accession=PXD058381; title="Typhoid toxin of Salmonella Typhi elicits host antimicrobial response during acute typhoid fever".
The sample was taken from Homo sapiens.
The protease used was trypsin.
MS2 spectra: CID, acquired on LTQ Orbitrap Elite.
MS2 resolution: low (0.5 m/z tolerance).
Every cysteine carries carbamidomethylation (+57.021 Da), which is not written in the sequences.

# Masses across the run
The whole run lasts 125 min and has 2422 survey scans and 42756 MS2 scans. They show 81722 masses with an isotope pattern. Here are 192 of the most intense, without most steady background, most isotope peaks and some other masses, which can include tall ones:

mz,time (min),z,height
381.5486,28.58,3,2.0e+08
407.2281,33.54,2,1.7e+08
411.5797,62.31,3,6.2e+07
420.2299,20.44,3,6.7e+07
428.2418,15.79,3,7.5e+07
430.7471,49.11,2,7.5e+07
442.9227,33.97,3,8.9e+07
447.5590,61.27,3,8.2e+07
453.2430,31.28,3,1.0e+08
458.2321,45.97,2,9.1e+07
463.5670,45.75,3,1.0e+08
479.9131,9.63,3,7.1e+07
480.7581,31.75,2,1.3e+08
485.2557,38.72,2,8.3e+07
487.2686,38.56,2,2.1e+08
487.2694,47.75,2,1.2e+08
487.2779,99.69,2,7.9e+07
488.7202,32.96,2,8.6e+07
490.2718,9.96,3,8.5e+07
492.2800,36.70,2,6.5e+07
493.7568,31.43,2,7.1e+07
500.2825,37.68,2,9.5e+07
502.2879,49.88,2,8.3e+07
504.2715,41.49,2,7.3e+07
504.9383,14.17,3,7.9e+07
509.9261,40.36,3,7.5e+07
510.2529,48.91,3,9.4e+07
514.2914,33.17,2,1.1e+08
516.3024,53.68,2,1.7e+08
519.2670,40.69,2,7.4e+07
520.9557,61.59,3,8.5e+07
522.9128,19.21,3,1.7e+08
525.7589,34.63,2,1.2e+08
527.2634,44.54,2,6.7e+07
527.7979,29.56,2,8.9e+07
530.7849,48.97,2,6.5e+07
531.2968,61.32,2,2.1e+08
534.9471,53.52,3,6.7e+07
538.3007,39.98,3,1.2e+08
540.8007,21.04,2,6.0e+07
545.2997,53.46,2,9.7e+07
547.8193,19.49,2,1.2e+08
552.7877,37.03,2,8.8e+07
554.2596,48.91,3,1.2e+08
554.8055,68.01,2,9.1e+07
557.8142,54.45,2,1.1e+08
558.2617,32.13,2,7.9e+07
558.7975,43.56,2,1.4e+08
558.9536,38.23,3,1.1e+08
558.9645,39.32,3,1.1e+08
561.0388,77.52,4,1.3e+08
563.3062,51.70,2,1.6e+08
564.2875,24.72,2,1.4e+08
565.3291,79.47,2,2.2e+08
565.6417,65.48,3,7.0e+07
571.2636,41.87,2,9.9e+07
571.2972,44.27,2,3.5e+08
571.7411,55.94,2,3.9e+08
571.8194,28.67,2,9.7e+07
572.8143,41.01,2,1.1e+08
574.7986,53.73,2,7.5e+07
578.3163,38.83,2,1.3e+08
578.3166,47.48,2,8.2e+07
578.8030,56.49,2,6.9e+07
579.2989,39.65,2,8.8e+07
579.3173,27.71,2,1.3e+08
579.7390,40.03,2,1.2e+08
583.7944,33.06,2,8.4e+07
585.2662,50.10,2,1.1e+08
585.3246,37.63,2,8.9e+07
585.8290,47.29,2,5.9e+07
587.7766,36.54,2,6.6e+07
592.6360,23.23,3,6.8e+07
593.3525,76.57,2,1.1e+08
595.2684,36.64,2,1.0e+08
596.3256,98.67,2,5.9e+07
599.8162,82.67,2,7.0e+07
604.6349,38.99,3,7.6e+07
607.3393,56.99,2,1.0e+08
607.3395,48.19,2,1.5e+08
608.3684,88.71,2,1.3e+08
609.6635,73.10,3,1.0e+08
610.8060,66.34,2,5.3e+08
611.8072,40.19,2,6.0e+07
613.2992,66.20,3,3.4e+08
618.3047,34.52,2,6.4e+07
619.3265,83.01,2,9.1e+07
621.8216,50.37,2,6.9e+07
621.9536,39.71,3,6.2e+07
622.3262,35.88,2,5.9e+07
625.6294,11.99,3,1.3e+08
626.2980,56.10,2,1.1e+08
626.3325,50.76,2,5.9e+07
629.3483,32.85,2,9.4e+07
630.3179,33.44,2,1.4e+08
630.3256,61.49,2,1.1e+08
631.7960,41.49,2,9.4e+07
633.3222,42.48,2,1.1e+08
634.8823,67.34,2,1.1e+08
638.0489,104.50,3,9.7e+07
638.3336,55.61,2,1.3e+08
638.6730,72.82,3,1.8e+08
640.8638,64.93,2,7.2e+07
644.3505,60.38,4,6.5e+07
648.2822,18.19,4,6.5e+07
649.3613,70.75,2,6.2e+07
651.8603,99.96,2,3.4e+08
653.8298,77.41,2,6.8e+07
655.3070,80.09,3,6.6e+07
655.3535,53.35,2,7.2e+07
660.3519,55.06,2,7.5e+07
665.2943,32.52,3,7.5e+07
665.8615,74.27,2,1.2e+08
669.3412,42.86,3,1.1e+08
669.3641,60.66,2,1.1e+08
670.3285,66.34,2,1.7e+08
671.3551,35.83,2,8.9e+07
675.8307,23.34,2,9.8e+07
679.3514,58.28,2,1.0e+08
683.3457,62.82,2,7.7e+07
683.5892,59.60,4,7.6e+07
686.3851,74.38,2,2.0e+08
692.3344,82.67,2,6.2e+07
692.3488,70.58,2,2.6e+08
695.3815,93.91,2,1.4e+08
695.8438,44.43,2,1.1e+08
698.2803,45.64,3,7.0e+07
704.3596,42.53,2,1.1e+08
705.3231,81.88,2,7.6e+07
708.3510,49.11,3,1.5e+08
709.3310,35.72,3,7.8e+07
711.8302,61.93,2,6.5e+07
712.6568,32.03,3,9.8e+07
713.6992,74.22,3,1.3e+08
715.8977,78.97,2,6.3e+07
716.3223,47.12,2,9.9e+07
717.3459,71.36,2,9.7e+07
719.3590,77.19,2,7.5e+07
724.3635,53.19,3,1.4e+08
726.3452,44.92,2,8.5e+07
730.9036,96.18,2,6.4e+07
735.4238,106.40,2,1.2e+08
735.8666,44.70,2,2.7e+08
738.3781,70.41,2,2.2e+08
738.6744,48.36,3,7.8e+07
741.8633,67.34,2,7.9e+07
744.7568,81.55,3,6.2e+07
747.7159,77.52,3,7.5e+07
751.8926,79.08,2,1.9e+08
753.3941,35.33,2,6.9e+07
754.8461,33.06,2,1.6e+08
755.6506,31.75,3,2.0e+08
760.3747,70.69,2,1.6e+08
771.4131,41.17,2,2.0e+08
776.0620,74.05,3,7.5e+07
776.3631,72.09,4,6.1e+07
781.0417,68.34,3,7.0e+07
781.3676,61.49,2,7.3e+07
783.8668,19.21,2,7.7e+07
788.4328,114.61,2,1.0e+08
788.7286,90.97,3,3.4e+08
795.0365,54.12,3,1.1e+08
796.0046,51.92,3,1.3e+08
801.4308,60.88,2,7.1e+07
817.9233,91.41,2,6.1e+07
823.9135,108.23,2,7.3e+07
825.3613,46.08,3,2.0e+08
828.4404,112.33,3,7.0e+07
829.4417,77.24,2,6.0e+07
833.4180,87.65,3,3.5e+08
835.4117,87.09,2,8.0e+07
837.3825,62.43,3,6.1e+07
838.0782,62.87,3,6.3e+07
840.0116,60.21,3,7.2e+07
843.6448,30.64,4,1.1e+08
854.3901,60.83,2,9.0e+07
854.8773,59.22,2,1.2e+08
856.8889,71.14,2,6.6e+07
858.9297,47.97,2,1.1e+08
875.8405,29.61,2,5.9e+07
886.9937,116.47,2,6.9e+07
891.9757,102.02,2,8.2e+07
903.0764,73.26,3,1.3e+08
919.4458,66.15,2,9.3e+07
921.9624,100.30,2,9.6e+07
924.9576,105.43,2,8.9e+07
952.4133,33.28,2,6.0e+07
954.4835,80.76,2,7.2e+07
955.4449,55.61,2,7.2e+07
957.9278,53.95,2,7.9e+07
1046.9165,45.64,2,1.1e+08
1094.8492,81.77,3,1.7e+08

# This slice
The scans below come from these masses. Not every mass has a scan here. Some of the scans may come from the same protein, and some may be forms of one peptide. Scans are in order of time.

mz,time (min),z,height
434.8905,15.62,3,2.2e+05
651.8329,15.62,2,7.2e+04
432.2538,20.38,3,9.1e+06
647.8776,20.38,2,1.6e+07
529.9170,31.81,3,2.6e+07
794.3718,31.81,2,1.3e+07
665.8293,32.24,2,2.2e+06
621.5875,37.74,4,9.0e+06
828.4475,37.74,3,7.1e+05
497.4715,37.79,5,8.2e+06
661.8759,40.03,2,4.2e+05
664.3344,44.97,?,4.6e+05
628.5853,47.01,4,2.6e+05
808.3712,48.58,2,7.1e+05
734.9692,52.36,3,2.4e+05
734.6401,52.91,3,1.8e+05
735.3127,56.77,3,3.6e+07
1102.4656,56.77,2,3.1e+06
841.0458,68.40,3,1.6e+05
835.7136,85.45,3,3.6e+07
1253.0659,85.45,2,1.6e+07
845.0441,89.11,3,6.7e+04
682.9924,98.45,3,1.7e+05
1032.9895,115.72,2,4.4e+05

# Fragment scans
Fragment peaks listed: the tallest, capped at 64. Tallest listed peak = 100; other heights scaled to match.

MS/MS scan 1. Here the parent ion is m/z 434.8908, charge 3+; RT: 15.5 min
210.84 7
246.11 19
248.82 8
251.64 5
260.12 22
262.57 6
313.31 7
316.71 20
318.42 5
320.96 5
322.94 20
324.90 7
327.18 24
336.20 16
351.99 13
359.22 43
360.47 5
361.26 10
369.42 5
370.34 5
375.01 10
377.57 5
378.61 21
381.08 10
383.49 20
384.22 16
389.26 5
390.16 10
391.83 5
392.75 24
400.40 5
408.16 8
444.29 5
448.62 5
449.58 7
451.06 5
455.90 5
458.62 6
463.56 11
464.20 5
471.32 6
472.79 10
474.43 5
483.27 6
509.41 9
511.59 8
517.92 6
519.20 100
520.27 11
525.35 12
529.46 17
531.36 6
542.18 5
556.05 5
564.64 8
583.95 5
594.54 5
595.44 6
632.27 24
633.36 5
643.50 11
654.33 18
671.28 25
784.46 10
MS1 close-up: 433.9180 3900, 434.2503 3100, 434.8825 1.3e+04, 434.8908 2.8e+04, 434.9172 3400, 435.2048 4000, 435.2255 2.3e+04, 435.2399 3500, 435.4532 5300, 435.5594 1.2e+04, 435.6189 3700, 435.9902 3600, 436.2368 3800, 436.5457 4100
Hits:
1. QRQEELCLAR	confident
Ions assigned:
210.84 7 unknown
246.11 19 y2
248.82 8 unknown
251.64 5 unknown
260.12 22 y4²⁺
262.57 6 unknown
313.31 7 unknown
316.71 20 y5²⁺
318.42 5 unknown
320.96 5 unknown
322.94 20 unknown
324.90 7 unknown
327.18 24 b5-H2O²⁺
336.20 16 b5²⁺
351.99 13 unknown
359.22 43 y3
360.47 5 unknown
361.26 10 unknown
369.42 5 unknown
370.34 5 unknown
375.01 10 unknown
377.57 5 unknown
378.61 21 unknown
381.08 10 y6²⁺
383.49 20 unknown
384.22 16 unknown
389.26 5 unknown
390.16 10 unknown
391.83 5 unknown
392.75 24 b6²⁺
400.40 5 unknown
408.16 8 unknown
444.29 5 unknown
448.62 5 unknown
449.58 7 unknown
451.06 5 unknown
455.90 5 unknown
458.62 6 unknown
463.56 11 unknown
464.20 5 unknown
471.32 6 unknown
472.79 10 b7²⁺
474.43 5 unknown
483.27 6 unknown
509.41 9 unknown
511.59 8 unknown
517.92 6 unknown
519.20 100 y4
520.27 11 y4 iso1
525.35 12 unknown
529.46 17 b8²⁺
531.36 6 unknown
542.18 5 b4
556.05 5 unknown
564.64 8 unknown
583.95 5 unknown
594.54 5 unknown
595.44 6 unknown
632.27 24 y5
633.36 5 y5 iso1
643.50 11 unknown
654.33 18 unknown
671.28 25 b5
784.46 10 b6

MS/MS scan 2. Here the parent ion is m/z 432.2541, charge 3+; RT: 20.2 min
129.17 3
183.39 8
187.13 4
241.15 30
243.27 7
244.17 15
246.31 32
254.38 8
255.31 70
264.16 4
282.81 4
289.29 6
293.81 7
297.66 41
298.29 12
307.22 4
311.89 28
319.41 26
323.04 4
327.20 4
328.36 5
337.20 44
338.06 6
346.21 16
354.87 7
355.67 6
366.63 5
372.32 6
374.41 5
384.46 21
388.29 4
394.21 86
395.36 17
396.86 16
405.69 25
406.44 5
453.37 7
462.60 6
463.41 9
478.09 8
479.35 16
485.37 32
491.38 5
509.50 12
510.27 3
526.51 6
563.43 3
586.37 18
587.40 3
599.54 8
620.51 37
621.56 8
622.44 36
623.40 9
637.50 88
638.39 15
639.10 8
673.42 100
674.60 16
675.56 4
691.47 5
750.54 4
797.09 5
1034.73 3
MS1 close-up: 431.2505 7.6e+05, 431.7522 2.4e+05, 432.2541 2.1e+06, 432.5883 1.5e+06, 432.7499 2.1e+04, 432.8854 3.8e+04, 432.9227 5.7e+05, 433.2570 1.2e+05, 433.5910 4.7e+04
Hits:
1. RPASPISTIQPK	confident
Ions assigned:
129.17 3 unknown
183.39 8 unknown
187.13 4 unknown
241.15 30 unknown
243.27 7 y4²⁺
244.17 15 y2
246.31 32 unknown
254.38 8 unknown
255.31 70 b5²⁺
264.16 4 unknown
282.81 4 unknown
289.29 6 unknown
293.81 7 y5²⁺
297.66 41 unknown
298.29 12 unknown
307.22 4 b3-H2O
311.89 28 b6²⁺
319.41 26 unknown
323.04 4 unknown
327.20 4 unknown
328.36 5 unknown
337.20 44 y6²⁺
338.06 6 unknown
346.21 16 b7-H2O²⁺
354.87 7 unknown
355.67 6 unknown
366.63 5 unknown
372.32 6 y3
374.41 5 unknown
384.46 21 unknown
388.29 4 unknown
394.21 86 y7²⁺ or b4-H2O
395.36 17 unknown
396.86 16 b8-H2O²⁺
405.69 25 b8²⁺
406.44 5 unknown
453.37 7 b9-H2O²⁺
462.60 6 unknown
463.41 9 unknown
478.09 8 unknown
479.35 16 unknown
485.37 32 y4
491.38 5 b5-H2O
509.50 12 unknown
510.27 3 unknown
526.51 6 b10²⁺
563.43 3 unknown
586.37 18 y5
587.40 3 y5 iso1
599.54 8 unknown
620.51 37 unknown
621.56 8 unknown
622.44 36 b6
623.40 9 b6 iso1
637.50 88 unknown
638.39 15 unknown
639.10 8 unknown
673.42 100 y6
674.60 16 y6 iso1
675.56 4 unknown
691.47 5 b7-H2O
750.54 4 unknown
797.09 5 unknown
1034.73 3 unknown

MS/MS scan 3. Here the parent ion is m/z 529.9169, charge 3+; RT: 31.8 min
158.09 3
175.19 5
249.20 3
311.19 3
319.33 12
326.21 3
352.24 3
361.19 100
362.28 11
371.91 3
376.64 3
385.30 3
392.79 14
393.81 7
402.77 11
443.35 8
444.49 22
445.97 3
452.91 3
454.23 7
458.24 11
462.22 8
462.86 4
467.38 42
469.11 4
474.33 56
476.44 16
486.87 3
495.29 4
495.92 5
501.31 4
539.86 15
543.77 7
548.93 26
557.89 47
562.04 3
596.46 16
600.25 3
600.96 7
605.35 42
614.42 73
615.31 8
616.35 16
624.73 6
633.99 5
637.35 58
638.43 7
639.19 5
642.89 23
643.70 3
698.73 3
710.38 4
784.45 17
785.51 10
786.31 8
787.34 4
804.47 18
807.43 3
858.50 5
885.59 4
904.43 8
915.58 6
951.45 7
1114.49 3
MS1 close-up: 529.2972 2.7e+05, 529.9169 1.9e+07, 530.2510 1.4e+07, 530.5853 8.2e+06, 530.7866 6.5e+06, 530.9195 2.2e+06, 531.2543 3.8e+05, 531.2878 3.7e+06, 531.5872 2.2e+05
Hits:
1. RQSEDSTFYLGER	confident
Ions assigned:
158.09 3 unknown
175.19 5 y1
249.20 3 unknown
311.19 3 unknown
319.33 12 y5²⁺
326.21 3 unknown
352.24 3 b6²⁺
361.19 100 y3
362.28 11 y3 iso1
371.91 3 unknown
376.64 3 unknown
385.30 3 unknown
392.79 14 y6²⁺
393.81 7 unknown
402.77 11 b7²⁺
443.35 8 y7²⁺
444.49 22 unknown
445.97 3 unknown
452.91 3 unknown
454.23 7 unknown
458.24 11 unknown
462.22 8 unknown
462.86 4 unknown
467.38 42 b8-H2O²⁺
469.11 4 unknown
474.33 56 y4
476.44 16 b8²⁺
486.87 3 y8²⁺
495.29 4 unknown
495.92 5 unknown
501.31 4 b4
539.86 15 unknown
543.77 7 unknown
548.93 26 b9-H2O²⁺
557.89 47 b9²⁺
562.04 3 unknown
596.46 16 unknown
600.25 3 unknown
600.96 7 unknown
605.35 42 b10-H2O²⁺
614.42 73 b10²⁺
615.31 8 unknown
616.35 16 b5
624.73 6 unknown
633.99 5 unknown
637.35 58 y5
638.43 7 y5 iso1
639.19 5 unknown
642.89 23 b11²⁺
643.70 3 unknown
698.73 3 unknown
710.38 4 unknown
784.45 17 y6
785.51 10 y6 iso1
786.31 8 unknown
787.34 4 unknown
804.47 18 b7
807.43 3 unknown
858.50 5 unknown
885.59 4 y7
904.43 8 unknown
915.58 6 unknown
951.45 7 b8
1114.49 3 b9

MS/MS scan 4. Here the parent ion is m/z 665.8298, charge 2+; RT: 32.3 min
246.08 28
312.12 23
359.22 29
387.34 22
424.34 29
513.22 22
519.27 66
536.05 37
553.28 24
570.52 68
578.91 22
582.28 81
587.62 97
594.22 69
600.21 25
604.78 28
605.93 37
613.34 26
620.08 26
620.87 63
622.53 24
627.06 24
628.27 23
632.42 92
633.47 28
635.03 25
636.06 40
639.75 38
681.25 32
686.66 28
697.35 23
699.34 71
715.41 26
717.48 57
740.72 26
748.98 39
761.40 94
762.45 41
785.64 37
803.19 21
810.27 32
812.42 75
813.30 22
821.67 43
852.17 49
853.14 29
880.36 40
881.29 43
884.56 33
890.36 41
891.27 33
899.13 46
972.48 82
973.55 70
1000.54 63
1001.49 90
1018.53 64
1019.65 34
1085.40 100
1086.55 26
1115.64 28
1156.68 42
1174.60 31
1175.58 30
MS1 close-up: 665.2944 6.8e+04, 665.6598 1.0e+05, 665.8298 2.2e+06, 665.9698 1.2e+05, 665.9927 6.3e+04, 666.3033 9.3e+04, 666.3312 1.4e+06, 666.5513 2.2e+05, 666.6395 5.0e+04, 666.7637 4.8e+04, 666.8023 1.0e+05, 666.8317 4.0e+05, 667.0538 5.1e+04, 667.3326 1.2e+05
Compared with scan 1, this peptide measures about 27.99 Da heavier. The peaks in common include that scan's y2, y3, y4 and y5. Shifted by that mass: scan 1's b5 to 699.34, b6 to 812.42.
Hits:
1. [Formyl]-QRQEELCLAR	probable
Ions assigned:
246.08 28 y2
312.12 23 unknown
359.22 29 y3
387.34 22 unknown
424.34 29 b3-NH3
513.22 22 unknown
519.27 66 y4
536.05 37 unknown
553.28 24 b4-NH3
570.52 68 unknown
578.91 22 b9²⁺ or y9-H2O²⁺
582.28 81 unknown
587.62 97 unknown
594.22 69 unknown
600.21 25 unknown
604.78 28 unknown
605.93 37 unknown
613.34 26 unknown
620.08 26 unknown
620.87 63 unknown
622.53 24 unknown
627.06 24 unknown
628.27 23 unknown
632.42 92 y5
633.47 28 y5 iso1
635.03 25 unknown
636.06 40 unknown
639.75 38 unknown
681.25 32 unknown
686.66 28 unknown
697.35 23 unknown
699.34 71 b5
715.41 26 unknown
717.48 57 unknown
740.72 26 unknown
748.98 39 unknown
761.40 94 y6
762.45 41 y6 iso1
785.64 37 unknown
803.19 21 unknown
810.27 32 unknown
812.42 75 b6
813.30 22 b6 iso1
821.67 43 unknown
852.17 49 unknown
853.14 29 unknown
880.36 40 unknown
881.29 43 unknown
884.56 33 unknown
890.36 41 y7
891.27 33 unknown
899.13 46 unknown
972.48 82 b7
973.55 70 unknown
1000.54 63 unknown
1001.49 90 unknown
1018.53 64 y8
1019.65 34 y8 iso1
1085.40 100 unknown
1086.55 26 unknown
1115.64 28 unknown
1156.68 42 unknown
1174.60 31 y9
1175.58 30 unknown

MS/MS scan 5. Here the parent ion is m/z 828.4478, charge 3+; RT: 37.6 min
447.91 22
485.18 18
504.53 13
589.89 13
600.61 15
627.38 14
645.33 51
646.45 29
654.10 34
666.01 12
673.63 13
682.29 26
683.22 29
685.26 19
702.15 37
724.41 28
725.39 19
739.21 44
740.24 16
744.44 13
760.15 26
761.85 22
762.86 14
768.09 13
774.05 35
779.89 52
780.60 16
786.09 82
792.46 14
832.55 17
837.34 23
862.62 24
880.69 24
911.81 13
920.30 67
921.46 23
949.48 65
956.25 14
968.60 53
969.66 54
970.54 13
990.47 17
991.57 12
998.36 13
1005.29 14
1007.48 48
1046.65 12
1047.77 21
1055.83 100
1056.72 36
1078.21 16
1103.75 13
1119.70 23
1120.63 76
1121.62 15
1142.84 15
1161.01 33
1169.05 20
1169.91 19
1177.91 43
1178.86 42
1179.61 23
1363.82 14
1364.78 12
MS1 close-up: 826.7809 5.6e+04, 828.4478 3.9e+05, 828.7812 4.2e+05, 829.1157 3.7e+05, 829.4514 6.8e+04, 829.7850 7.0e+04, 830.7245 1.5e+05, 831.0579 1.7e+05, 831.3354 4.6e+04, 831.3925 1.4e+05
Hits:
1. KAEEEHLGILGPQLHADVGDKVK	confident
Ions assigned:
447.91 22 b8²⁺
485.18 18 unknown
504.53 13 b9²⁺
589.89 13 unknown
600.61 15 unknown
627.38 14 unknown
645.33 51 y6
646.45 29 unknown
654.10 34 y12²⁺
666.01 12 b19³⁺
673.63 13 unknown
682.29 26 y13²⁺
683.22 29 unknown
685.26 19 unknown
702.15 37 b13²⁺
724.41 28 b6
725.39 19 unknown
739.21 44 y14²⁺
740.24 16 unknown
744.44 13 unknown
760.15 26 unknown
761.85 22 unknown
762.86 14 unknown
768.09 13 unknown
774.05 35 unknown
779.89 52 unknown
780.60 16 unknown
786.09 82 y22³⁺
792.46 14 unknown
832.55 17 unknown
837.34 23 b7
862.62 24 b16²⁺
880.69 24 y17²⁺
911.81 13 unknown
920.30 67 b17²⁺
921.46 23 unknown
949.48 65 y18²⁺
956.25 14 unknown
968.60 53 y9
969.66 54 b18²⁺
970.54 13 unknown
990.47 17 b9-NH3
991.57 12 b9-NH3 iso1
998.36 13 b19²⁺
1005.29 14 unknown
1007.48 48 b9
1046.65 12 b20-H2O²⁺
1047.77 21 unknown
1055.83 100 b20²⁺
1056.72 36 unknown
1078.21 16 y20²⁺
1103.75 13 unknown
1119.70 23 b21²⁺
1120.63 76 b10
1121.62 15 b10 iso1
1142.84 15 y21²⁺
1161.01 33 unknown
1169.05 20 b22²⁺ or y22-H2O²⁺
1169.91 19 unknown
1177.91 43 y22²⁺ or b11
1178.86 42 unknown
1179.61 23 unknown
1363.82 14 y13
1364.78 12 y13 iso1

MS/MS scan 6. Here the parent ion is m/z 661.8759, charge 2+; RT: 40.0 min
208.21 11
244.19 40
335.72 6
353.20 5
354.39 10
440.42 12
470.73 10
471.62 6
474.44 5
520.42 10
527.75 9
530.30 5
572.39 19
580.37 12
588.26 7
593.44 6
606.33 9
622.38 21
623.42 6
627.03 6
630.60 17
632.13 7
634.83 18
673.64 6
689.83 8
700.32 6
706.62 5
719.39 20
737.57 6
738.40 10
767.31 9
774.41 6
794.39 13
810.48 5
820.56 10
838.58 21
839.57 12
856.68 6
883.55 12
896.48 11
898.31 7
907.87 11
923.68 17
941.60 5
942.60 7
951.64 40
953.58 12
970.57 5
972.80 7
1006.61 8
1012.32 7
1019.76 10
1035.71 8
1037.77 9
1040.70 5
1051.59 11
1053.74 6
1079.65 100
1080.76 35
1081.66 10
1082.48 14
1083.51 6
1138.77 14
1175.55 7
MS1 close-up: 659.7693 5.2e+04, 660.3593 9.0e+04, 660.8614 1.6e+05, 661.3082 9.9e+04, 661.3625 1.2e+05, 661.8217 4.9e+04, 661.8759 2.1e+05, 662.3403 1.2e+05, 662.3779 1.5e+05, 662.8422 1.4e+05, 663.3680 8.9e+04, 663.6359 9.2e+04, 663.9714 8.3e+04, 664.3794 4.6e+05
Hits:
1. [Formyl]-RPASPISTIQPK	probable
Ions assigned:
208.21 11 unknown
244.19 40 y2
335.72 6 unknown
353.20 5 b3
354.39 10 y3-H2O
440.42 12 b4
470.73 10 unknown
471.62 6 unknown
474.44 5 unknown
520.42 10 b5-NH3
527.75 9 unknown
530.30 5 unknown
572.39 19 unknown
580.37 12 unknown
588.26 7 unknown
593.44 6 unknown
606.33 9 unknown
622.38 21 unknown
623.42 6 unknown
627.03 6 unknown
630.60 17 unknown
632.13 7 unknown
634.83 18 unknown
673.64 6 unknown
689.83 8 unknown
700.32 6 unknown
706.62 5 unknown
719.39 20 b7-H2O
737.57 6 b7
738.40 10 unknown
767.31 9 unknown
774.41 6 unknown
794.39 13 unknown
810.48 5 a8
820.56 10 b8-H2O
838.58 21 b8
839.57 12 b8 iso1
856.68 6 unknown
883.55 12 y8
896.48 11 unknown
898.31 7 unknown
907.87 11 unknown
923.68 17 a9
941.60 5 unknown
942.60 7 unknown
951.64 40 b9
953.58 12 y9-NH3
970.57 5 y9
972.80 7 unknown
1006.61 8 unknown
1012.32 7 unknown
1019.76 10 unknown
1035.71 8 unknown
1037.77 9 unknown
1040.70 5 unknown
1051.59 11 unknown
1053.74 6 unknown
1079.65 100 b10
1080.76 35 b10 iso1
1081.66 10 unknown
1082.48 14 unknown
1083.51 6 unknown
1138.77 14 y11
1175.55 7 unknown

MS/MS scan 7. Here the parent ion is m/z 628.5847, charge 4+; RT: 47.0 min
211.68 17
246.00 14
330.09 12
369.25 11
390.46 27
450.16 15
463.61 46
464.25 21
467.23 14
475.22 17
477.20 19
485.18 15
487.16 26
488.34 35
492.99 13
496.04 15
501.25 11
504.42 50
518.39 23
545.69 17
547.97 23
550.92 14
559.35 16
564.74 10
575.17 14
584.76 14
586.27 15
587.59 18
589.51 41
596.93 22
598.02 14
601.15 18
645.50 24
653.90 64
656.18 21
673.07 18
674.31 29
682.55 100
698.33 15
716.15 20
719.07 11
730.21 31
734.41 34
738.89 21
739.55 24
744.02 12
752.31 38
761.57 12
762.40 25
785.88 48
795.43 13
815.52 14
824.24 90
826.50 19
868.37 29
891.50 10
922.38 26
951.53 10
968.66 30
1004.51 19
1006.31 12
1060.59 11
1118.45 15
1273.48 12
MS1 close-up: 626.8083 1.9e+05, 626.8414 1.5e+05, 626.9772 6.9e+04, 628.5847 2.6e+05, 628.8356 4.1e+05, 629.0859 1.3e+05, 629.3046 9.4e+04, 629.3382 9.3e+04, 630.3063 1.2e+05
Hits:
1. [Formyl]-KAEEEHLGILGPQLHADVGDKVK	possible
2. K[Formyl]AEEEHLGILGPQLHADVGDKVK	unlikely
Ions assigned (top candidate):
211.68 17 unknown
246.00 14 unknown
330.09 12 unknown
369.25 11 unknown
390.46 27 unknown
450.16 15 unknown
463.61 46 unknown
464.25 21 unknown
467.23 14 unknown
475.22 17 unknown
477.20 19 unknown
485.18 15 unknown
487.16 26 unknown
488.34 35 unknown
492.99 13 unknown
496.04 15 unknown
501.25 11 unknown
504.42 50 unknown
518.39 23 b9²⁺
545.69 17 unknown
547.97 23 unknown
550.92 14 unknown
559.35 16 unknown
564.74 10 unknown
575.17 14 b10²⁺
584.76 14 unknown
586.27 15 unknown
587.59 18 y17³⁺
589.51 41 unknown
596.93 22 unknown
598.02 14 unknown
601.15 18 unknown
645.50 24 y6
653.90 64 y12²⁺
656.18 21 unknown
673.07 18 unknown
674.31 29 unknown
682.55 100 y13²⁺
698.33 15 unknown
716.15 20 b13²⁺
719.07 11 unknown
730.21 31 unknown
734.41 34 b6-H2O
738.89 21 y14²⁺
739.55 24 unknown
744.02 12 unknown
752.31 38 b6
761.57 12 unknown
762.40 25 y21³⁺
785.88 48 y22³⁺
795.43 13 y15²⁺
815.52 14 unknown
824.24 90 y16²⁺
826.50 19 unknown
868.37 29 unknown
891.50 10 unknown
922.38 26 b8
951.53 10 y9-NH3
968.66 30 y9
1004.51 19 unknown
1006.31 12 unknown
1060.59 11 b20-H2O²⁺
1118.45 15 unknown
1273.48 12 unknown

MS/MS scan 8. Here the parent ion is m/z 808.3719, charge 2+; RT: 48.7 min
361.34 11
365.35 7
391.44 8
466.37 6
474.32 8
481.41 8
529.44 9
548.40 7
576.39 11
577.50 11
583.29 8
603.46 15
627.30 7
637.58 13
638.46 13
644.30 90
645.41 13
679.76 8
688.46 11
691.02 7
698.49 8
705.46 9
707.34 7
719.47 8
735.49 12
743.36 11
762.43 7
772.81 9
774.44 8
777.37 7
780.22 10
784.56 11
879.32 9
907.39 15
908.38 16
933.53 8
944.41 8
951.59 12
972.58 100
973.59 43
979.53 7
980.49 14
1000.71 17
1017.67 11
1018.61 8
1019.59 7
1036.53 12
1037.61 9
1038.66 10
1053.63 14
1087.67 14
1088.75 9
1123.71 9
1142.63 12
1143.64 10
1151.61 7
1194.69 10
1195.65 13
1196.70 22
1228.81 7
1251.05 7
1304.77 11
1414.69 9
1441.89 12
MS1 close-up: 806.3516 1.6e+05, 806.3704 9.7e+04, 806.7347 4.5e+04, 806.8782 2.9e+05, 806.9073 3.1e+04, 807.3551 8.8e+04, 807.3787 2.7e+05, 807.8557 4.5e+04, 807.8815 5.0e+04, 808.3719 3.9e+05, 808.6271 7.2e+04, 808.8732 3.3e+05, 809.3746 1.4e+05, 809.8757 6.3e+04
Against scan 3, the neutral mass is about 28.00 Da heavier. Shared peaks include that scan's y3, y4, y5 and y6. Moved by the same mass: that scan's b4 to 529.44, b5 to 644.30, b8 to 979.53, b9 to 1142.63.
Hits:
1. [Formyl]-RQSEDSTFYLGER	possible
2. RQS[Formyl]EDSTFYLGER	unlikely
Ions assigned (top candidate):
361.34 11 y3
365.35 7 unknown
391.44 8 unknown
466.37 6 unknown
474.32 8 y4
481.41 8 unknown
529.44 9 b4
548.40 7 unknown
576.39 11 unknown
577.50 11 unknown
583.29 8 unknown
603.46 15 unknown
627.30 7 b5-NH3
637.58 13 y5
638.46 13 unknown
644.30 90 b5
645.41 13 b5 iso1
679.76 8 unknown
688.46 11 unknown
691.02 7 unknown
698.49 8 unknown
705.46 9 unknown
707.34 7 unknown
719.47 8 unknown
735.49 12 unknown
743.36 11 unknown
762.43 7 unknown
772.81 9 unknown
774.44 8 unknown
777.37 7 unknown
780.22 10 unknown
784.56 11 y6
879.32 9 unknown
907.39 15 unknown
908.38 16 unknown
933.53 8 unknown
944.41 8 unknown
951.59 12 a8
972.58 100 y8
973.59 43 y8 iso1
979.53 7 b8
980.49 14 unknown
1000.71 17 unknown
1017.67 11 unknown
1018.61 8 unknown
1019.59 7 unknown
1036.53 12 unknown
1037.61 9 unknown
1038.66 10 unknown
1053.63 14 unknown
1087.67 14 y9
1088.75 9 y9 iso1
1123.71 9 unknown
1142.63 12 b9
1143.64 10 b9 iso1
1151.61 7 unknown
1194.69 10 unknown
1195.65 13 unknown
1196.70 22 unknown
1228.81 7 unknown
1251.05 7 unknown
1304.77 11 unknown
1414.69 9 unknown
1441.89 12 b12

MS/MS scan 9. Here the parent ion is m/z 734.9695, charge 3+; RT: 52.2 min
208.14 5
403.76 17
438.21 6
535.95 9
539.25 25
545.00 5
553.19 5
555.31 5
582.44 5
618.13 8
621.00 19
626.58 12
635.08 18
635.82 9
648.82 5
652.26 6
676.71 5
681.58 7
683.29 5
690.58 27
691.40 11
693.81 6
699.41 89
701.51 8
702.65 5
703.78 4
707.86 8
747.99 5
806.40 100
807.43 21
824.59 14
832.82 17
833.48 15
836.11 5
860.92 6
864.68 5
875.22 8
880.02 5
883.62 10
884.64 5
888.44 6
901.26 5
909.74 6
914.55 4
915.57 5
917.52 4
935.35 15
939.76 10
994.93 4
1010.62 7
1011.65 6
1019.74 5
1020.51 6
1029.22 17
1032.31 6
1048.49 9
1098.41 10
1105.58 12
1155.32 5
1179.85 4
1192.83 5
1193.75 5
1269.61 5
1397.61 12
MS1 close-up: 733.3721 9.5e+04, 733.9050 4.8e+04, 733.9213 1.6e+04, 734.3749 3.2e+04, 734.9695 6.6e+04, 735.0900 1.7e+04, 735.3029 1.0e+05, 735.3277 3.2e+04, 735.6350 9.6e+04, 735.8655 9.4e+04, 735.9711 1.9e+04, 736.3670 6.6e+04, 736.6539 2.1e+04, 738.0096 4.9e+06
Hits:
1. MHSM[Oxidation]N[Ammonia-loss]GFMYGNQPGLTMCK	unlikely
2. M[Oxidation]HSMN[Ammonia-loss]GFMYGNQPGLTMCK	unlikely
3. MHSMN[Ammonia-loss]GFM[Oxidation]YGNQPGLTMCK	unlikely
Ions assigned (top candidate):
208.14 5 unknown
403.76 17 y7²⁺
438.21 6 y3
535.95 9 unknown
539.25 25 y4
545.00 5 unknown
553.19 5 y10²⁺
555.31 5 unknown
582.44 5 unknown
618.13 8 unknown
621.00 19 unknown
626.58 12 unknown
635.08 18 y11²⁺ or b11²⁺
635.82 9 unknown
648.82 5 unknown
652.26 6 y5
676.71 5 unknown
681.58 7 unknown
683.29 5 unknown
690.58 27 unknown
691.40 11 unknown
693.81 6 unknown
699.41 89 b12²⁺
701.51 8 unknown
702.65 5 unknown
703.78 4 unknown
707.86 8 unknown
747.99 5 b13²⁺
806.40 100 y7
807.43 21 y7 iso1
824.59 14 unknown
832.82 17 b15²⁺
833.48 15 unknown
836.11 5 unknown
860.92 6 unknown
864.68 5 unknown
875.22 8 unknown
880.02 5 unknown
883.62 10 b16²⁺
884.64 5 unknown
888.44 6 unknown
901.26 5 unknown
909.74 6 unknown
914.55 4 unknown
915.57 5 unknown
917.52 4 unknown
935.35 15 b8
939.76 10 unknown
994.93 4 unknown
1010.62 7 unknown
1011.65 6 unknown
1019.74 5 unknown
1020.51 6 unknown
1029.22 17 b18²⁺
1032.31 6 unknown
1048.49 9 y9
1098.41 10 b9
1105.58 12 y10
1155.32 5 b10
1179.85 4 unknown
1192.83 5 unknown
1193.75 5 unknown
1269.61 5 b11
1397.61 12 b12

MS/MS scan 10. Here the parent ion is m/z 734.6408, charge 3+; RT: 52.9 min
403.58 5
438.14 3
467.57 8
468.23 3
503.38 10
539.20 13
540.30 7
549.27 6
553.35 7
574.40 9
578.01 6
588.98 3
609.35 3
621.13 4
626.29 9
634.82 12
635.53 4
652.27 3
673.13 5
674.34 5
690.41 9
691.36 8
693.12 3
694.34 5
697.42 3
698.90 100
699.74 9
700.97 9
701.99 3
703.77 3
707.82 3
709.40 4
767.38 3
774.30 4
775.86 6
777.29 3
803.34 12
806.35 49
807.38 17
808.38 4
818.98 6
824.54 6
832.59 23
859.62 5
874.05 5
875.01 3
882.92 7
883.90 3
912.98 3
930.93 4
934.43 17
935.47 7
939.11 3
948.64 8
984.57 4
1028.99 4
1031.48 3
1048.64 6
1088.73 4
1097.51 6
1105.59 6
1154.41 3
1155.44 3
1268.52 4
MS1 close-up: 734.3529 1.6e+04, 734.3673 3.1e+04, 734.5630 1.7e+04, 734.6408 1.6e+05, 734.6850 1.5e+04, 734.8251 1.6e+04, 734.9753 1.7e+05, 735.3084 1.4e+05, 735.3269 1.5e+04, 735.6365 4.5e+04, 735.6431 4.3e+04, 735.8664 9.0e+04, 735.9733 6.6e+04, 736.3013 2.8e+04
Hits:
1. M[Oxidation]HS[Dehydrated]MNGFMYGNQPGLTMCK	possible
2. MHS[Dehydrated]M[Oxidation]NGFMYGNQPGLTMCK	unlikely
Ions assigned (top candidate):
403.58 5 unknown
438.14 3 y3
467.57 8 unknown
468.23 3 unknown
503.38 10 unknown
539.20 13 y4
540.30 7 unknown
549.27 6 b9²⁺
553.35 7 y10²⁺
574.40 9 unknown
578.01 6 b10²⁺
588.98 3 unknown
609.35 3 unknown
621.13 4 unknown
626.29 9 unknown
634.82 12 b11²⁺ or y11²⁺
635.53 4 unknown
652.27 3 y5
673.13 5 unknown
674.34 5 unknown
690.41 9 unknown
691.36 8 unknown
693.12 3 unknown
694.34 5 unknown
697.42 3 unknown
698.90 100 b12²⁺
699.74 9 unknown
700.97 9 unknown
701.99 3 unknown
703.77 3 unknown
707.82 3 unknown
709.40 4 y6
767.38 3 unknown
774.30 4 unknown
775.86 6 b14²⁺
777.29 3 unknown
803.34 12 b7
806.35 49 y7
807.38 17 y7 iso1
808.38 4 unknown
818.98 6 unknown
824.54 6 unknown
832.59 23 b15²⁺
859.62 5 y15²⁺
874.05 5 unknown
875.01 3 unknown
882.92 7 b16²⁺
883.90 3 unknown
912.98 3 unknown
930.93 4 unknown
934.43 17 y8 or b8
935.47 7 unknown
939.11 3 unknown
948.64 8 b17²⁺
984.57 4 unknown
1028.99 4 unknown
1031.48 3 unknown
1048.64 6 y9
1088.73 4 unknown
1097.51 6 b9
1105.59 6 y10
1154.41 3 b10
1155.44 3 unknown
1268.52 4 unknown

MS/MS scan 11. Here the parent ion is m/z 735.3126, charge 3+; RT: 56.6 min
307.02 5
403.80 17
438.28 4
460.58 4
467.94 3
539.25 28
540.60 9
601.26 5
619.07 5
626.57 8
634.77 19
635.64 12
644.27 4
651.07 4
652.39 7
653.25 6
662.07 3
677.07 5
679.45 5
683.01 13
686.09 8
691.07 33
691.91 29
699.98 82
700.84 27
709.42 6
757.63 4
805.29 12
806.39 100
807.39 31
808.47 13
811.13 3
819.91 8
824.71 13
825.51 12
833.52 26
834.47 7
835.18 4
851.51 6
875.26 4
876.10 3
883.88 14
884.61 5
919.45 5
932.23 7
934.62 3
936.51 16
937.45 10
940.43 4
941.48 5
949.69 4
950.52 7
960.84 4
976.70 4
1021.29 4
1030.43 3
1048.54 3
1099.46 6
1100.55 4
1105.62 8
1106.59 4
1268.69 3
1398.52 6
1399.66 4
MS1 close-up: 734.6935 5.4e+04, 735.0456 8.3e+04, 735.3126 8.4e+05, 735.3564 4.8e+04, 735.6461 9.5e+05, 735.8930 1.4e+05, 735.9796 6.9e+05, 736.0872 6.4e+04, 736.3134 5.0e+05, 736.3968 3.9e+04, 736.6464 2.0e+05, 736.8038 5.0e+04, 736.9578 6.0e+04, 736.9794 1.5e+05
Hits:
1. MHSMNGFMYGNQPGLTMCK	confident
Ions assigned:
307.02 5 y2
403.80 17 unknown
438.28 4 y3
460.58 4 unknown
467.94 3 y8²⁺
539.25 28 y4
540.60 9 unknown
601.26 5 b5
619.07 5 unknown
626.57 8 unknown
634.77 19 y11²⁺
635.64 12 unknown
644.27 4 unknown
651.07 4 unknown
652.39 7 y5
653.25 6 unknown
662.07 3 unknown
677.07 5 unknown
679.45 5 unknown
683.01 13 unknown
686.09 8 unknown
691.07 33 unknown
691.91 29 unknown
699.98 82 b12²⁺
700.84 27 unknown
709.42 6 y6
757.63 4 unknown
805.29 12 b7
806.39 100 y7
807.39 31 y7 iso1
808.47 13 unknown
811.13 3 unknown
819.91 8 unknown
824.71 13 unknown
825.51 12 unknown
833.52 26 b15²⁺
834.47 7 unknown
835.18 4 unknown
851.51 6 unknown
875.26 4 unknown
876.10 3 unknown
883.88 14 b16²⁺
884.61 5 unknown
919.45 5 unknown
932.23 7 unknown
934.62 3 unknown
936.51 16 b8
937.45 10 b8 iso1
940.43 4 b17-H2O²⁺
941.48 5 unknown
949.69 4 unknown
950.52 7 unknown
960.84 4 unknown
976.70 4 unknown
1021.29 4 unknown
1030.43 3 unknown
1048.54 3 y9
1099.46 6 b9
1100.55 4 b9 iso1
1105.62 8 y10
1106.59 4 y10 iso1
1268.69 3 y11
1398.52 6 b12
1399.66 4 unknown

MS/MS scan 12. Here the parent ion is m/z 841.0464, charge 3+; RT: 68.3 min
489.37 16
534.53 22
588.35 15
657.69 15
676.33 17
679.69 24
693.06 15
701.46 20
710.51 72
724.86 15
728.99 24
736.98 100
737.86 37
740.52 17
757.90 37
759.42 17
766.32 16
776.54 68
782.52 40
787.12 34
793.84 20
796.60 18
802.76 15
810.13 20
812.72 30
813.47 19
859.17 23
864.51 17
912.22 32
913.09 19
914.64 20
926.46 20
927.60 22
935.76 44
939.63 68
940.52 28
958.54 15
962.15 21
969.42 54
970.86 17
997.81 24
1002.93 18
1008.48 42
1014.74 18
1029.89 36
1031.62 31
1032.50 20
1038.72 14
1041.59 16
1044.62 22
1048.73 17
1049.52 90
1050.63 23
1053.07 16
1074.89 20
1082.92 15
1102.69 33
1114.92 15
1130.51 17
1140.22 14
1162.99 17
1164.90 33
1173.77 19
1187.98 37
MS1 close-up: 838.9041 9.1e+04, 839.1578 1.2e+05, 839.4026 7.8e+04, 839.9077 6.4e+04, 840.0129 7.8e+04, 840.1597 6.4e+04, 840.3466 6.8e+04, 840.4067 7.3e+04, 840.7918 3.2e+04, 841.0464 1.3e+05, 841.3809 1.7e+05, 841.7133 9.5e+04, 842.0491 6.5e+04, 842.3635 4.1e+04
Hits:
1. SGAGTEDSACIPW[Oxidation]AYYSTVDQVK	unlikely
2. SGAGTEDSACIP[Oxidation]WAYYSTVDQVK	unlikely
Ions assigned (top candidate):
489.37 16 y4
534.53 22 unknown
588.35 15 y5
657.69 15 unknown
676.33 17 unknown
679.69 24 unknown
693.06 15 unknown
701.46 20 b14-H2O²⁺
710.51 72 b14²⁺
724.86 15 unknown
728.99 24 unknown
736.98 100 y12²⁺
737.86 37 unknown
740.52 17 unknown
757.90 37 unknown
759.42 17 unknown
766.32 16 unknown
776.54 68 y7
782.52 40 unknown
787.12 34 unknown
793.84 20 y13²⁺
796.60 18 unknown
802.76 15 unknown
810.13 20 unknown
812.72 30 unknown
813.47 19 unknown
859.17 23 unknown
864.51 17 b16-H2O²⁺ or y14-H2O²⁺
912.22 32 unknown
913.09 19 unknown
914.64 20 unknown
926.46 20 unknown
927.60 22 unknown
935.76 44 unknown
939.63 68 y8
940.52 28 y8 iso1
958.54 15 b18-H2O²⁺
962.15 21 unknown
969.42 54 unknown
970.86 17 unknown
997.81 24 unknown
1002.93 18 unknown
1008.48 42 unknown
1014.74 18 unknown
1029.89 36 unknown
1031.62 31 unknown
1032.50 20 unknown
1038.72 14 unknown
1041.59 16 unknown
1044.62 22 unknown
1048.73 17 unknown
1049.52 90 b11
1050.63 23 b11 iso1
1053.07 16 unknown
1074.89 20 y18²⁺ or b20²⁺
1082.92 15 unknown
1102.69 33 y9
1114.92 15 unknown
1130.51 17 unknown
1140.22 14 unknown
1162.99 17 unknown
1164.90 33 unknown
1173.77 19 y10
1187.98 37 b22²⁺

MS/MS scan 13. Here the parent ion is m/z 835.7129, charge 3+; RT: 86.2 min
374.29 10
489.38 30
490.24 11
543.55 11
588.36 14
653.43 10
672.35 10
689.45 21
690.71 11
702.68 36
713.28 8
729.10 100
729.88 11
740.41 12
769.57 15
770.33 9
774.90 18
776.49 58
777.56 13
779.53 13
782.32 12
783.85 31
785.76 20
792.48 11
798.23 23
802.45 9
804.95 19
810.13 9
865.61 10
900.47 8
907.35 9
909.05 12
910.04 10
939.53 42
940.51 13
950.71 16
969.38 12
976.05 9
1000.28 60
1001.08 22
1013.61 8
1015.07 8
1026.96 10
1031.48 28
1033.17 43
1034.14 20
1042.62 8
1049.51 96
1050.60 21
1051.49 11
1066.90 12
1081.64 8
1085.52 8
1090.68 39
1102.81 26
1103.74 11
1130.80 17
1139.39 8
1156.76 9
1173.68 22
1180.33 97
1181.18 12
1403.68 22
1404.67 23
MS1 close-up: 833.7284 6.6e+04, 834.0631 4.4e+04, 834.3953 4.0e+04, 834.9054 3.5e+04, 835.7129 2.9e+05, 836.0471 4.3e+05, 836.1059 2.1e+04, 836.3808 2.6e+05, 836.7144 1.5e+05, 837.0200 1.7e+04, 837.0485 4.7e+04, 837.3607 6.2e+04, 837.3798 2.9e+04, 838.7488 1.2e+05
Hits:
1. SGAGTEDSACIPWAYYSTVDQVK	confident
Ions assigned:
374.29 10 y3 or b5
489.38 30 y4
490.24 11 y4 iso1
543.55 11 unknown
588.36 14 y5
653.43 10 unknown
672.35 10 unknown
689.45 21 y6
690.71 11 unknown
702.68 36 b14²⁺
713.28 8 unknown
729.10 100 y12²⁺
729.88 11 unknown
740.41 12 unknown
769.57 15 unknown
770.33 9 unknown
774.90 18 b15-H2O²⁺
776.49 58 y7
777.56 13 y7 iso1
779.53 13 unknown
782.32 12 unknown
783.85 31 b15²⁺
785.76 20 y13²⁺
792.48 11 unknown
798.23 23 unknown
802.45 9 unknown
804.95 19 unknown
810.13 9 unknown
865.61 10 y14²⁺ or b16²⁺
900.47 8 unknown
907.35 9 unknown
909.05 12 b17²⁺
910.04 10 unknown
939.53 42 y8
940.51 13 y8 iso1
950.71 16 b18-H2O²⁺
969.38 12 unknown
976.05 9 unknown
1000.28 60 b19-H2O²⁺
1001.08 22 unknown
1013.61 8 unknown
1015.07 8 unknown
1026.96 10 unknown
1031.48 28 b11-H2O
1033.17 43 unknown
1034.14 20 unknown
1042.62 8 unknown
1049.51 96 b11
1050.60 21 b11 iso1
1051.49 11 unknown
1066.90 12 y18²⁺ or b20²⁺
1081.64 8 unknown
1085.52 8 unknown
1090.68 39 unknown
1102.81 26 unknown
1103.74 11 unknown
1130.80 17 b21²⁺
1139.39 8 unknown
1156.76 9 unknown
1173.68 22 y10
1180.33 97 b22²⁺
1181.18 12 unknown
1403.68 22 b14
1404.67 23 b14 iso1

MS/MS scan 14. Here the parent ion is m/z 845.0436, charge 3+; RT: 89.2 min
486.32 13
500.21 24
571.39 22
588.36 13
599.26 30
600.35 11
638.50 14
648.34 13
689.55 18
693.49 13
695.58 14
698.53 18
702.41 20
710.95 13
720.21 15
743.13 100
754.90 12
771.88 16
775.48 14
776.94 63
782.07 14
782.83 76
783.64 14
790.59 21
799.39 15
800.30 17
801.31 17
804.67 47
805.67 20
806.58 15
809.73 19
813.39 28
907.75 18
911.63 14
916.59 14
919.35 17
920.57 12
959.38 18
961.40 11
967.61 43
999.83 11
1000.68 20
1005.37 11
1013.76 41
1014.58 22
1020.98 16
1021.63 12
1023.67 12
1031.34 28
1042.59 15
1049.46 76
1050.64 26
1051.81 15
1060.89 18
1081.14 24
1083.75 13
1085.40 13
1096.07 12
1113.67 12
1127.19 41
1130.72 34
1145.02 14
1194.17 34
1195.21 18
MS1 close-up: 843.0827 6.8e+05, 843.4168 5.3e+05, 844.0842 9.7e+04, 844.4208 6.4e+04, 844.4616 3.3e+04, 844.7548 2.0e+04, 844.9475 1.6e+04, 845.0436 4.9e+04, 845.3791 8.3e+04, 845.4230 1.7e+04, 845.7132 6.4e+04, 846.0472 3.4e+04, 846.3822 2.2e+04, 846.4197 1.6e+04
Hits:
1. SGAGTEDSACIPWAYYS[Formyl]TVDQVK	unlikely
Ions assigned:
486.32 13 unknown
500.21 24 unknown
571.39 22 unknown
588.36 13 y5
599.26 30 unknown
600.35 11 unknown
638.50 14 unknown
648.34 13 unknown
689.55 18 y6
693.49 13 unknown
695.58 14 unknown
698.53 18 unknown
702.41 20 b14²⁺
710.95 13 unknown
720.21 15 unknown
743.13 100 y12²⁺
754.90 12 unknown
771.88 16 unknown
775.48 14 unknown
776.94 63 unknown
782.07 14 unknown
782.83 76 unknown
783.64 14 unknown
790.59 21 unknown
799.39 15 unknown
800.30 17 unknown
801.31 17 unknown
804.67 47 y7
805.67 20 y7 iso1
806.58 15 unknown
809.73 19 unknown
813.39 28 unknown
907.75 18 unknown
911.63 14 unknown
916.59 14 unknown
919.35 17 unknown
920.57 12 unknown
959.38 18 unknown
961.40 11 unknown
967.61 43 y8
999.83 11 unknown
1000.68 20 unknown
1005.37 11 unknown
1013.76 41 unknown
1014.58 22 unknown
1020.98 16 unknown
1021.63 12 unknown
1023.67 12 unknown
1031.34 28 unknown
1042.59 15 unknown
1049.46 76 b11
1050.64 26 b11 iso1
1051.81 15 unknown
1060.89 18 unknown
1081.14 24 unknown
1083.75 13 unknown
1085.40 13 unknown
1096.07 12 unknown
1113.67 12 y9-NH3
1127.19 41 unknown
1130.72 34 y9
1145.02 14 unknown
1194.17 34 b22²⁺
1195.21 18 unknown

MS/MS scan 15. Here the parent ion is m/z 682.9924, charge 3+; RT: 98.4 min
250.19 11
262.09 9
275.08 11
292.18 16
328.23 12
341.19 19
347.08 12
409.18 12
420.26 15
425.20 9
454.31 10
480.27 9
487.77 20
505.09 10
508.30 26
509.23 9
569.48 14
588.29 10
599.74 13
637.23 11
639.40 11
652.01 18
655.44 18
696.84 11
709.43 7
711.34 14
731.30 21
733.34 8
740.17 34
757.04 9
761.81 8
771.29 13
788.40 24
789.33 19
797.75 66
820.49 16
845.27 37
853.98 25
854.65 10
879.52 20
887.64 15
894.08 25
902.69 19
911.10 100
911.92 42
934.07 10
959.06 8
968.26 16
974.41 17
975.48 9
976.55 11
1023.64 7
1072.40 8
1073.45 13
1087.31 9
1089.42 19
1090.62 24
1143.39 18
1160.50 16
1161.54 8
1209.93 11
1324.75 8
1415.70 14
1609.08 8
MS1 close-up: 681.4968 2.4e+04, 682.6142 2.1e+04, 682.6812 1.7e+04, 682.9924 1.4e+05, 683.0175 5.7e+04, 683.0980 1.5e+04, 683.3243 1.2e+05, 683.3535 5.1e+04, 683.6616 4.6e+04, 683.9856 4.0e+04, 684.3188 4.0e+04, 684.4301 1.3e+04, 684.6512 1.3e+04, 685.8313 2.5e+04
Hits:
1. LLNLDGTCADSYS[Dehydrated]FVFSR	possible
2. LLNLDGTCADS[Dehydrated]YSFVFSR	unlikely
Ions assigned (top candidate):
250.19 11 unknown
262.09 9 y2
275.08 11 unknown
292.18 16 unknown
328.23 12 y5²⁺
341.19 19 b3
347.08 12 unknown
409.18 12 y3
420.26 15 unknown
425.20 9 unknown
454.31 10 b4
480.27 9 unknown
487.77 20 y8²⁺
505.09 10 unknown
508.30 26 y4
509.23 9 y4 iso1
569.48 14 unknown
588.29 10 unknown
599.74 13 unknown
637.23 11 y5-H2O
639.40 11 unknown
652.01 18 unknown
655.44 18 y5
696.84 11 b13²⁺
709.43 7 b7-H2O
711.34 14 y12²⁺
731.30 21 unknown
733.34 8 unknown
740.17 34 y13²⁺
757.04 9 unknown
761.81 8 unknown
771.29 13 unknown
788.40 24 y14-H2O²⁺
789.33 19 unknown
797.75 66 y14²⁺
820.49 16 unknown
845.27 37 y15-H2O²⁺ or y15-NH3²⁺
853.98 25 y15²⁺
854.65 10 unknown
879.52 20 unknown
887.64 15 unknown
894.08 25 unknown
902.69 19 unknown
911.10 100 y16²⁺
911.92 42 unknown
934.07 10 unknown
959.06 8 unknown
968.26 16 unknown
974.41 17 y8
975.48 9 y8 iso1
976.55 11 unknown
1023.64 7 unknown
1072.40 8 y9-NH3
1073.45 13 b10
1087.31 9 unknown
1089.42 19 y9
1090.62 24 unknown
1143.39 18 unknown
1160.50 16 y10 or b11
1161.54 8 unknown
1209.93 11 unknown
1324.75 8 unknown
1415.70 14 unknown
1609.08 8 unknown

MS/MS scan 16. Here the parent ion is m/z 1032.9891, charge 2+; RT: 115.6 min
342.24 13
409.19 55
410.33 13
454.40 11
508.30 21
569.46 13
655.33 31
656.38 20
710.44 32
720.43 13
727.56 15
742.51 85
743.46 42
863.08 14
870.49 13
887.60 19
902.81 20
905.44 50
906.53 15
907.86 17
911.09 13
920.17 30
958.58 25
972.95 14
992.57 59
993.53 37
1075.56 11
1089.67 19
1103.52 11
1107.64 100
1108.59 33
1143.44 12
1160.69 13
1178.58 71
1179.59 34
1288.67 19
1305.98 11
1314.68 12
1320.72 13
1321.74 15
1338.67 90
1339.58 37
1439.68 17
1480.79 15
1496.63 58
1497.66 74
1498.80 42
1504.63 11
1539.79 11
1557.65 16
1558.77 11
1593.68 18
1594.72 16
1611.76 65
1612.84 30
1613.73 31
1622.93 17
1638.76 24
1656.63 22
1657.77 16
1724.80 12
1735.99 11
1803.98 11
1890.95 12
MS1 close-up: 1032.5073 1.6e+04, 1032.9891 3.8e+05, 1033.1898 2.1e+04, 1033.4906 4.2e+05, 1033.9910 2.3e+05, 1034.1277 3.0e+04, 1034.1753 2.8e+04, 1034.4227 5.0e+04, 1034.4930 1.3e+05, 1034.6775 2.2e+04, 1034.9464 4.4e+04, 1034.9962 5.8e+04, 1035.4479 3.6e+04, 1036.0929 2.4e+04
Hits:
1. LLNLDGTCADSYSFVFSR	confident
Ions assigned:
342.24 13 unknown
409.19 55 y3
410.33 13 y3 iso1
454.40 11 b4
508.30 21 y4
569.46 13 b5
655.33 31 y5
656.38 20 unknown
710.44 32 b7-NH3
720.43 13 y12²⁺
727.56 15 b7
742.51 85 y6
743.46 42 y6 iso1
863.08 14 y15²⁺
870.49 13 b8-NH3
887.60 19 b8
902.81 20 unknown
905.44 50 y7
906.53 15 y7 iso1
907.86 17 unknown
911.09 13 y16-H2O²⁺
920.17 30 y16²⁺
958.58 25 b9
972.95 14 unknown
992.57 59 y8
993.53 37 y8 iso1
1075.56 11 unknown
1089.67 19 unknown
1103.52 11 unknown
1107.64 100 y9
1108.59 33 y9 iso1
1143.44 12 b11-NH3
1160.69 13 b11
1178.58 71 y10
1179.59 34 y10 iso1
1288.67 19 unknown
1305.98 11 unknown
1314.68 12 unknown
1320.72 13 unknown
1321.74 15 unknown
1338.67 90 y11
1339.58 37 y11 iso1
1439.68 17 y12
1480.79 15 unknown
1496.63 58 y13
1497.66 74 unknown
1498.80 42 unknown
1504.63 11 unknown
1539.79 11 b14-H2O
1557.65 16 b14
1558.77 11 b14 iso1
1593.68 18 y14-H2O
1594.72 16 y14-H2O iso1
1611.76 65 y14
1612.84 30 y14 iso1
1613.73 31 unknown
1622.93 17 unknown
1638.76 24 b15-H2O
1656.63 22 b15
1657.77 16 b15 iso1
1724.80 12 y15
1735.99 11 unknown
1803.98 11 b16
1890.95 12 b17

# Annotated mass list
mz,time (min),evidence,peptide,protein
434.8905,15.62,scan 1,QRQEELCLAR,RBP4
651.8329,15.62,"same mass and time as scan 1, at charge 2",QRQEELCLAR,RBP4
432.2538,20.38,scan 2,RPASPISTIQPK,C8G
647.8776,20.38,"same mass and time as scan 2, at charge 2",RPASPISTIQPK,C8G
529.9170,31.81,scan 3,RQSEDSTFYLGER,CP
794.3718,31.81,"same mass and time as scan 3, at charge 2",RQSEDSTFYLGER,CP
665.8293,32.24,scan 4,[Formyl]-QRQEELCLAR,RBP4
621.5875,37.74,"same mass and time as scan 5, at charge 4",KAEEEHLGILGPQLHADVGDKVK,CP
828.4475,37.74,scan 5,KAEEEHLGILGPQLHADVGDKVK,CP
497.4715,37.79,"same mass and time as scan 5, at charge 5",KAEEEHLGILGPQLHADVGDKVK,CP
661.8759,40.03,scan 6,[Formyl]-RPASPISTIQPK,C8G
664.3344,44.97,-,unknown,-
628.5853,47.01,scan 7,[Formyl]-KAEEEHLGILGPQLHADVGDKVK (only a guess),"CP, if the peptide is right"
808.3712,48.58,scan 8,[Formyl]-RQSEDSTFYLGER (uncertain),"CP, if the peptide is right"
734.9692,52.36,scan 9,MHSM[Oxidation]N[Ammonia-loss]GFMYGNQPGLTMCK (only a guess),"CP, if the peptide is right"
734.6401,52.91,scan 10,M[Oxidation]HS[Dehydrated]MNGFMYGNQPGLTMCK (only a guess),"CP, if the peptide is right"
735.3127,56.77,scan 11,MHSMNGFMYGNQPGLTMCK,CP
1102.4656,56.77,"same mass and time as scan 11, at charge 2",MHSMNGFMYGNQPGLTMCK,CP
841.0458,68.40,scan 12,SGAGTEDSACIPW[Oxidation]AYYSTVDQVK (only a guess),"CP, if the peptide is right"
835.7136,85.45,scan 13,SGAGTEDSACIPWAYYSTVDQVK,CP
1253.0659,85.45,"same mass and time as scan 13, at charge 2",SGAGTEDSACIPWAYYSTVDQVK,CP
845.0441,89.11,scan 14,SGAGTEDSACIPWAYYS[Formyl]TVDQVK (only a guess),"CP, if the peptide is right"
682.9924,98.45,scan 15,LLNLDGTCADSYS[Dehydrated]FVFSR (site uncertain),RBP4
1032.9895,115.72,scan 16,LLNLDGTCADSYSFVFSR,RBP4

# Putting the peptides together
- Scans 1, 4, 15 and 16: 2 peptides of Retinol-binding protein 4 (RBP4, P02753). These scans cover residues 140-157 and 172-181 of its 201 residues.
- Scans 3, 5, 11 and 13: 4 peptides of Ceruloplasmin (CP, P00450). These scans cover residues 620-638, 720-732, 799-821 and 865-887 of its 1065 residues. Scans 7, 8, 9, 10, 12 and 14 may belong here too.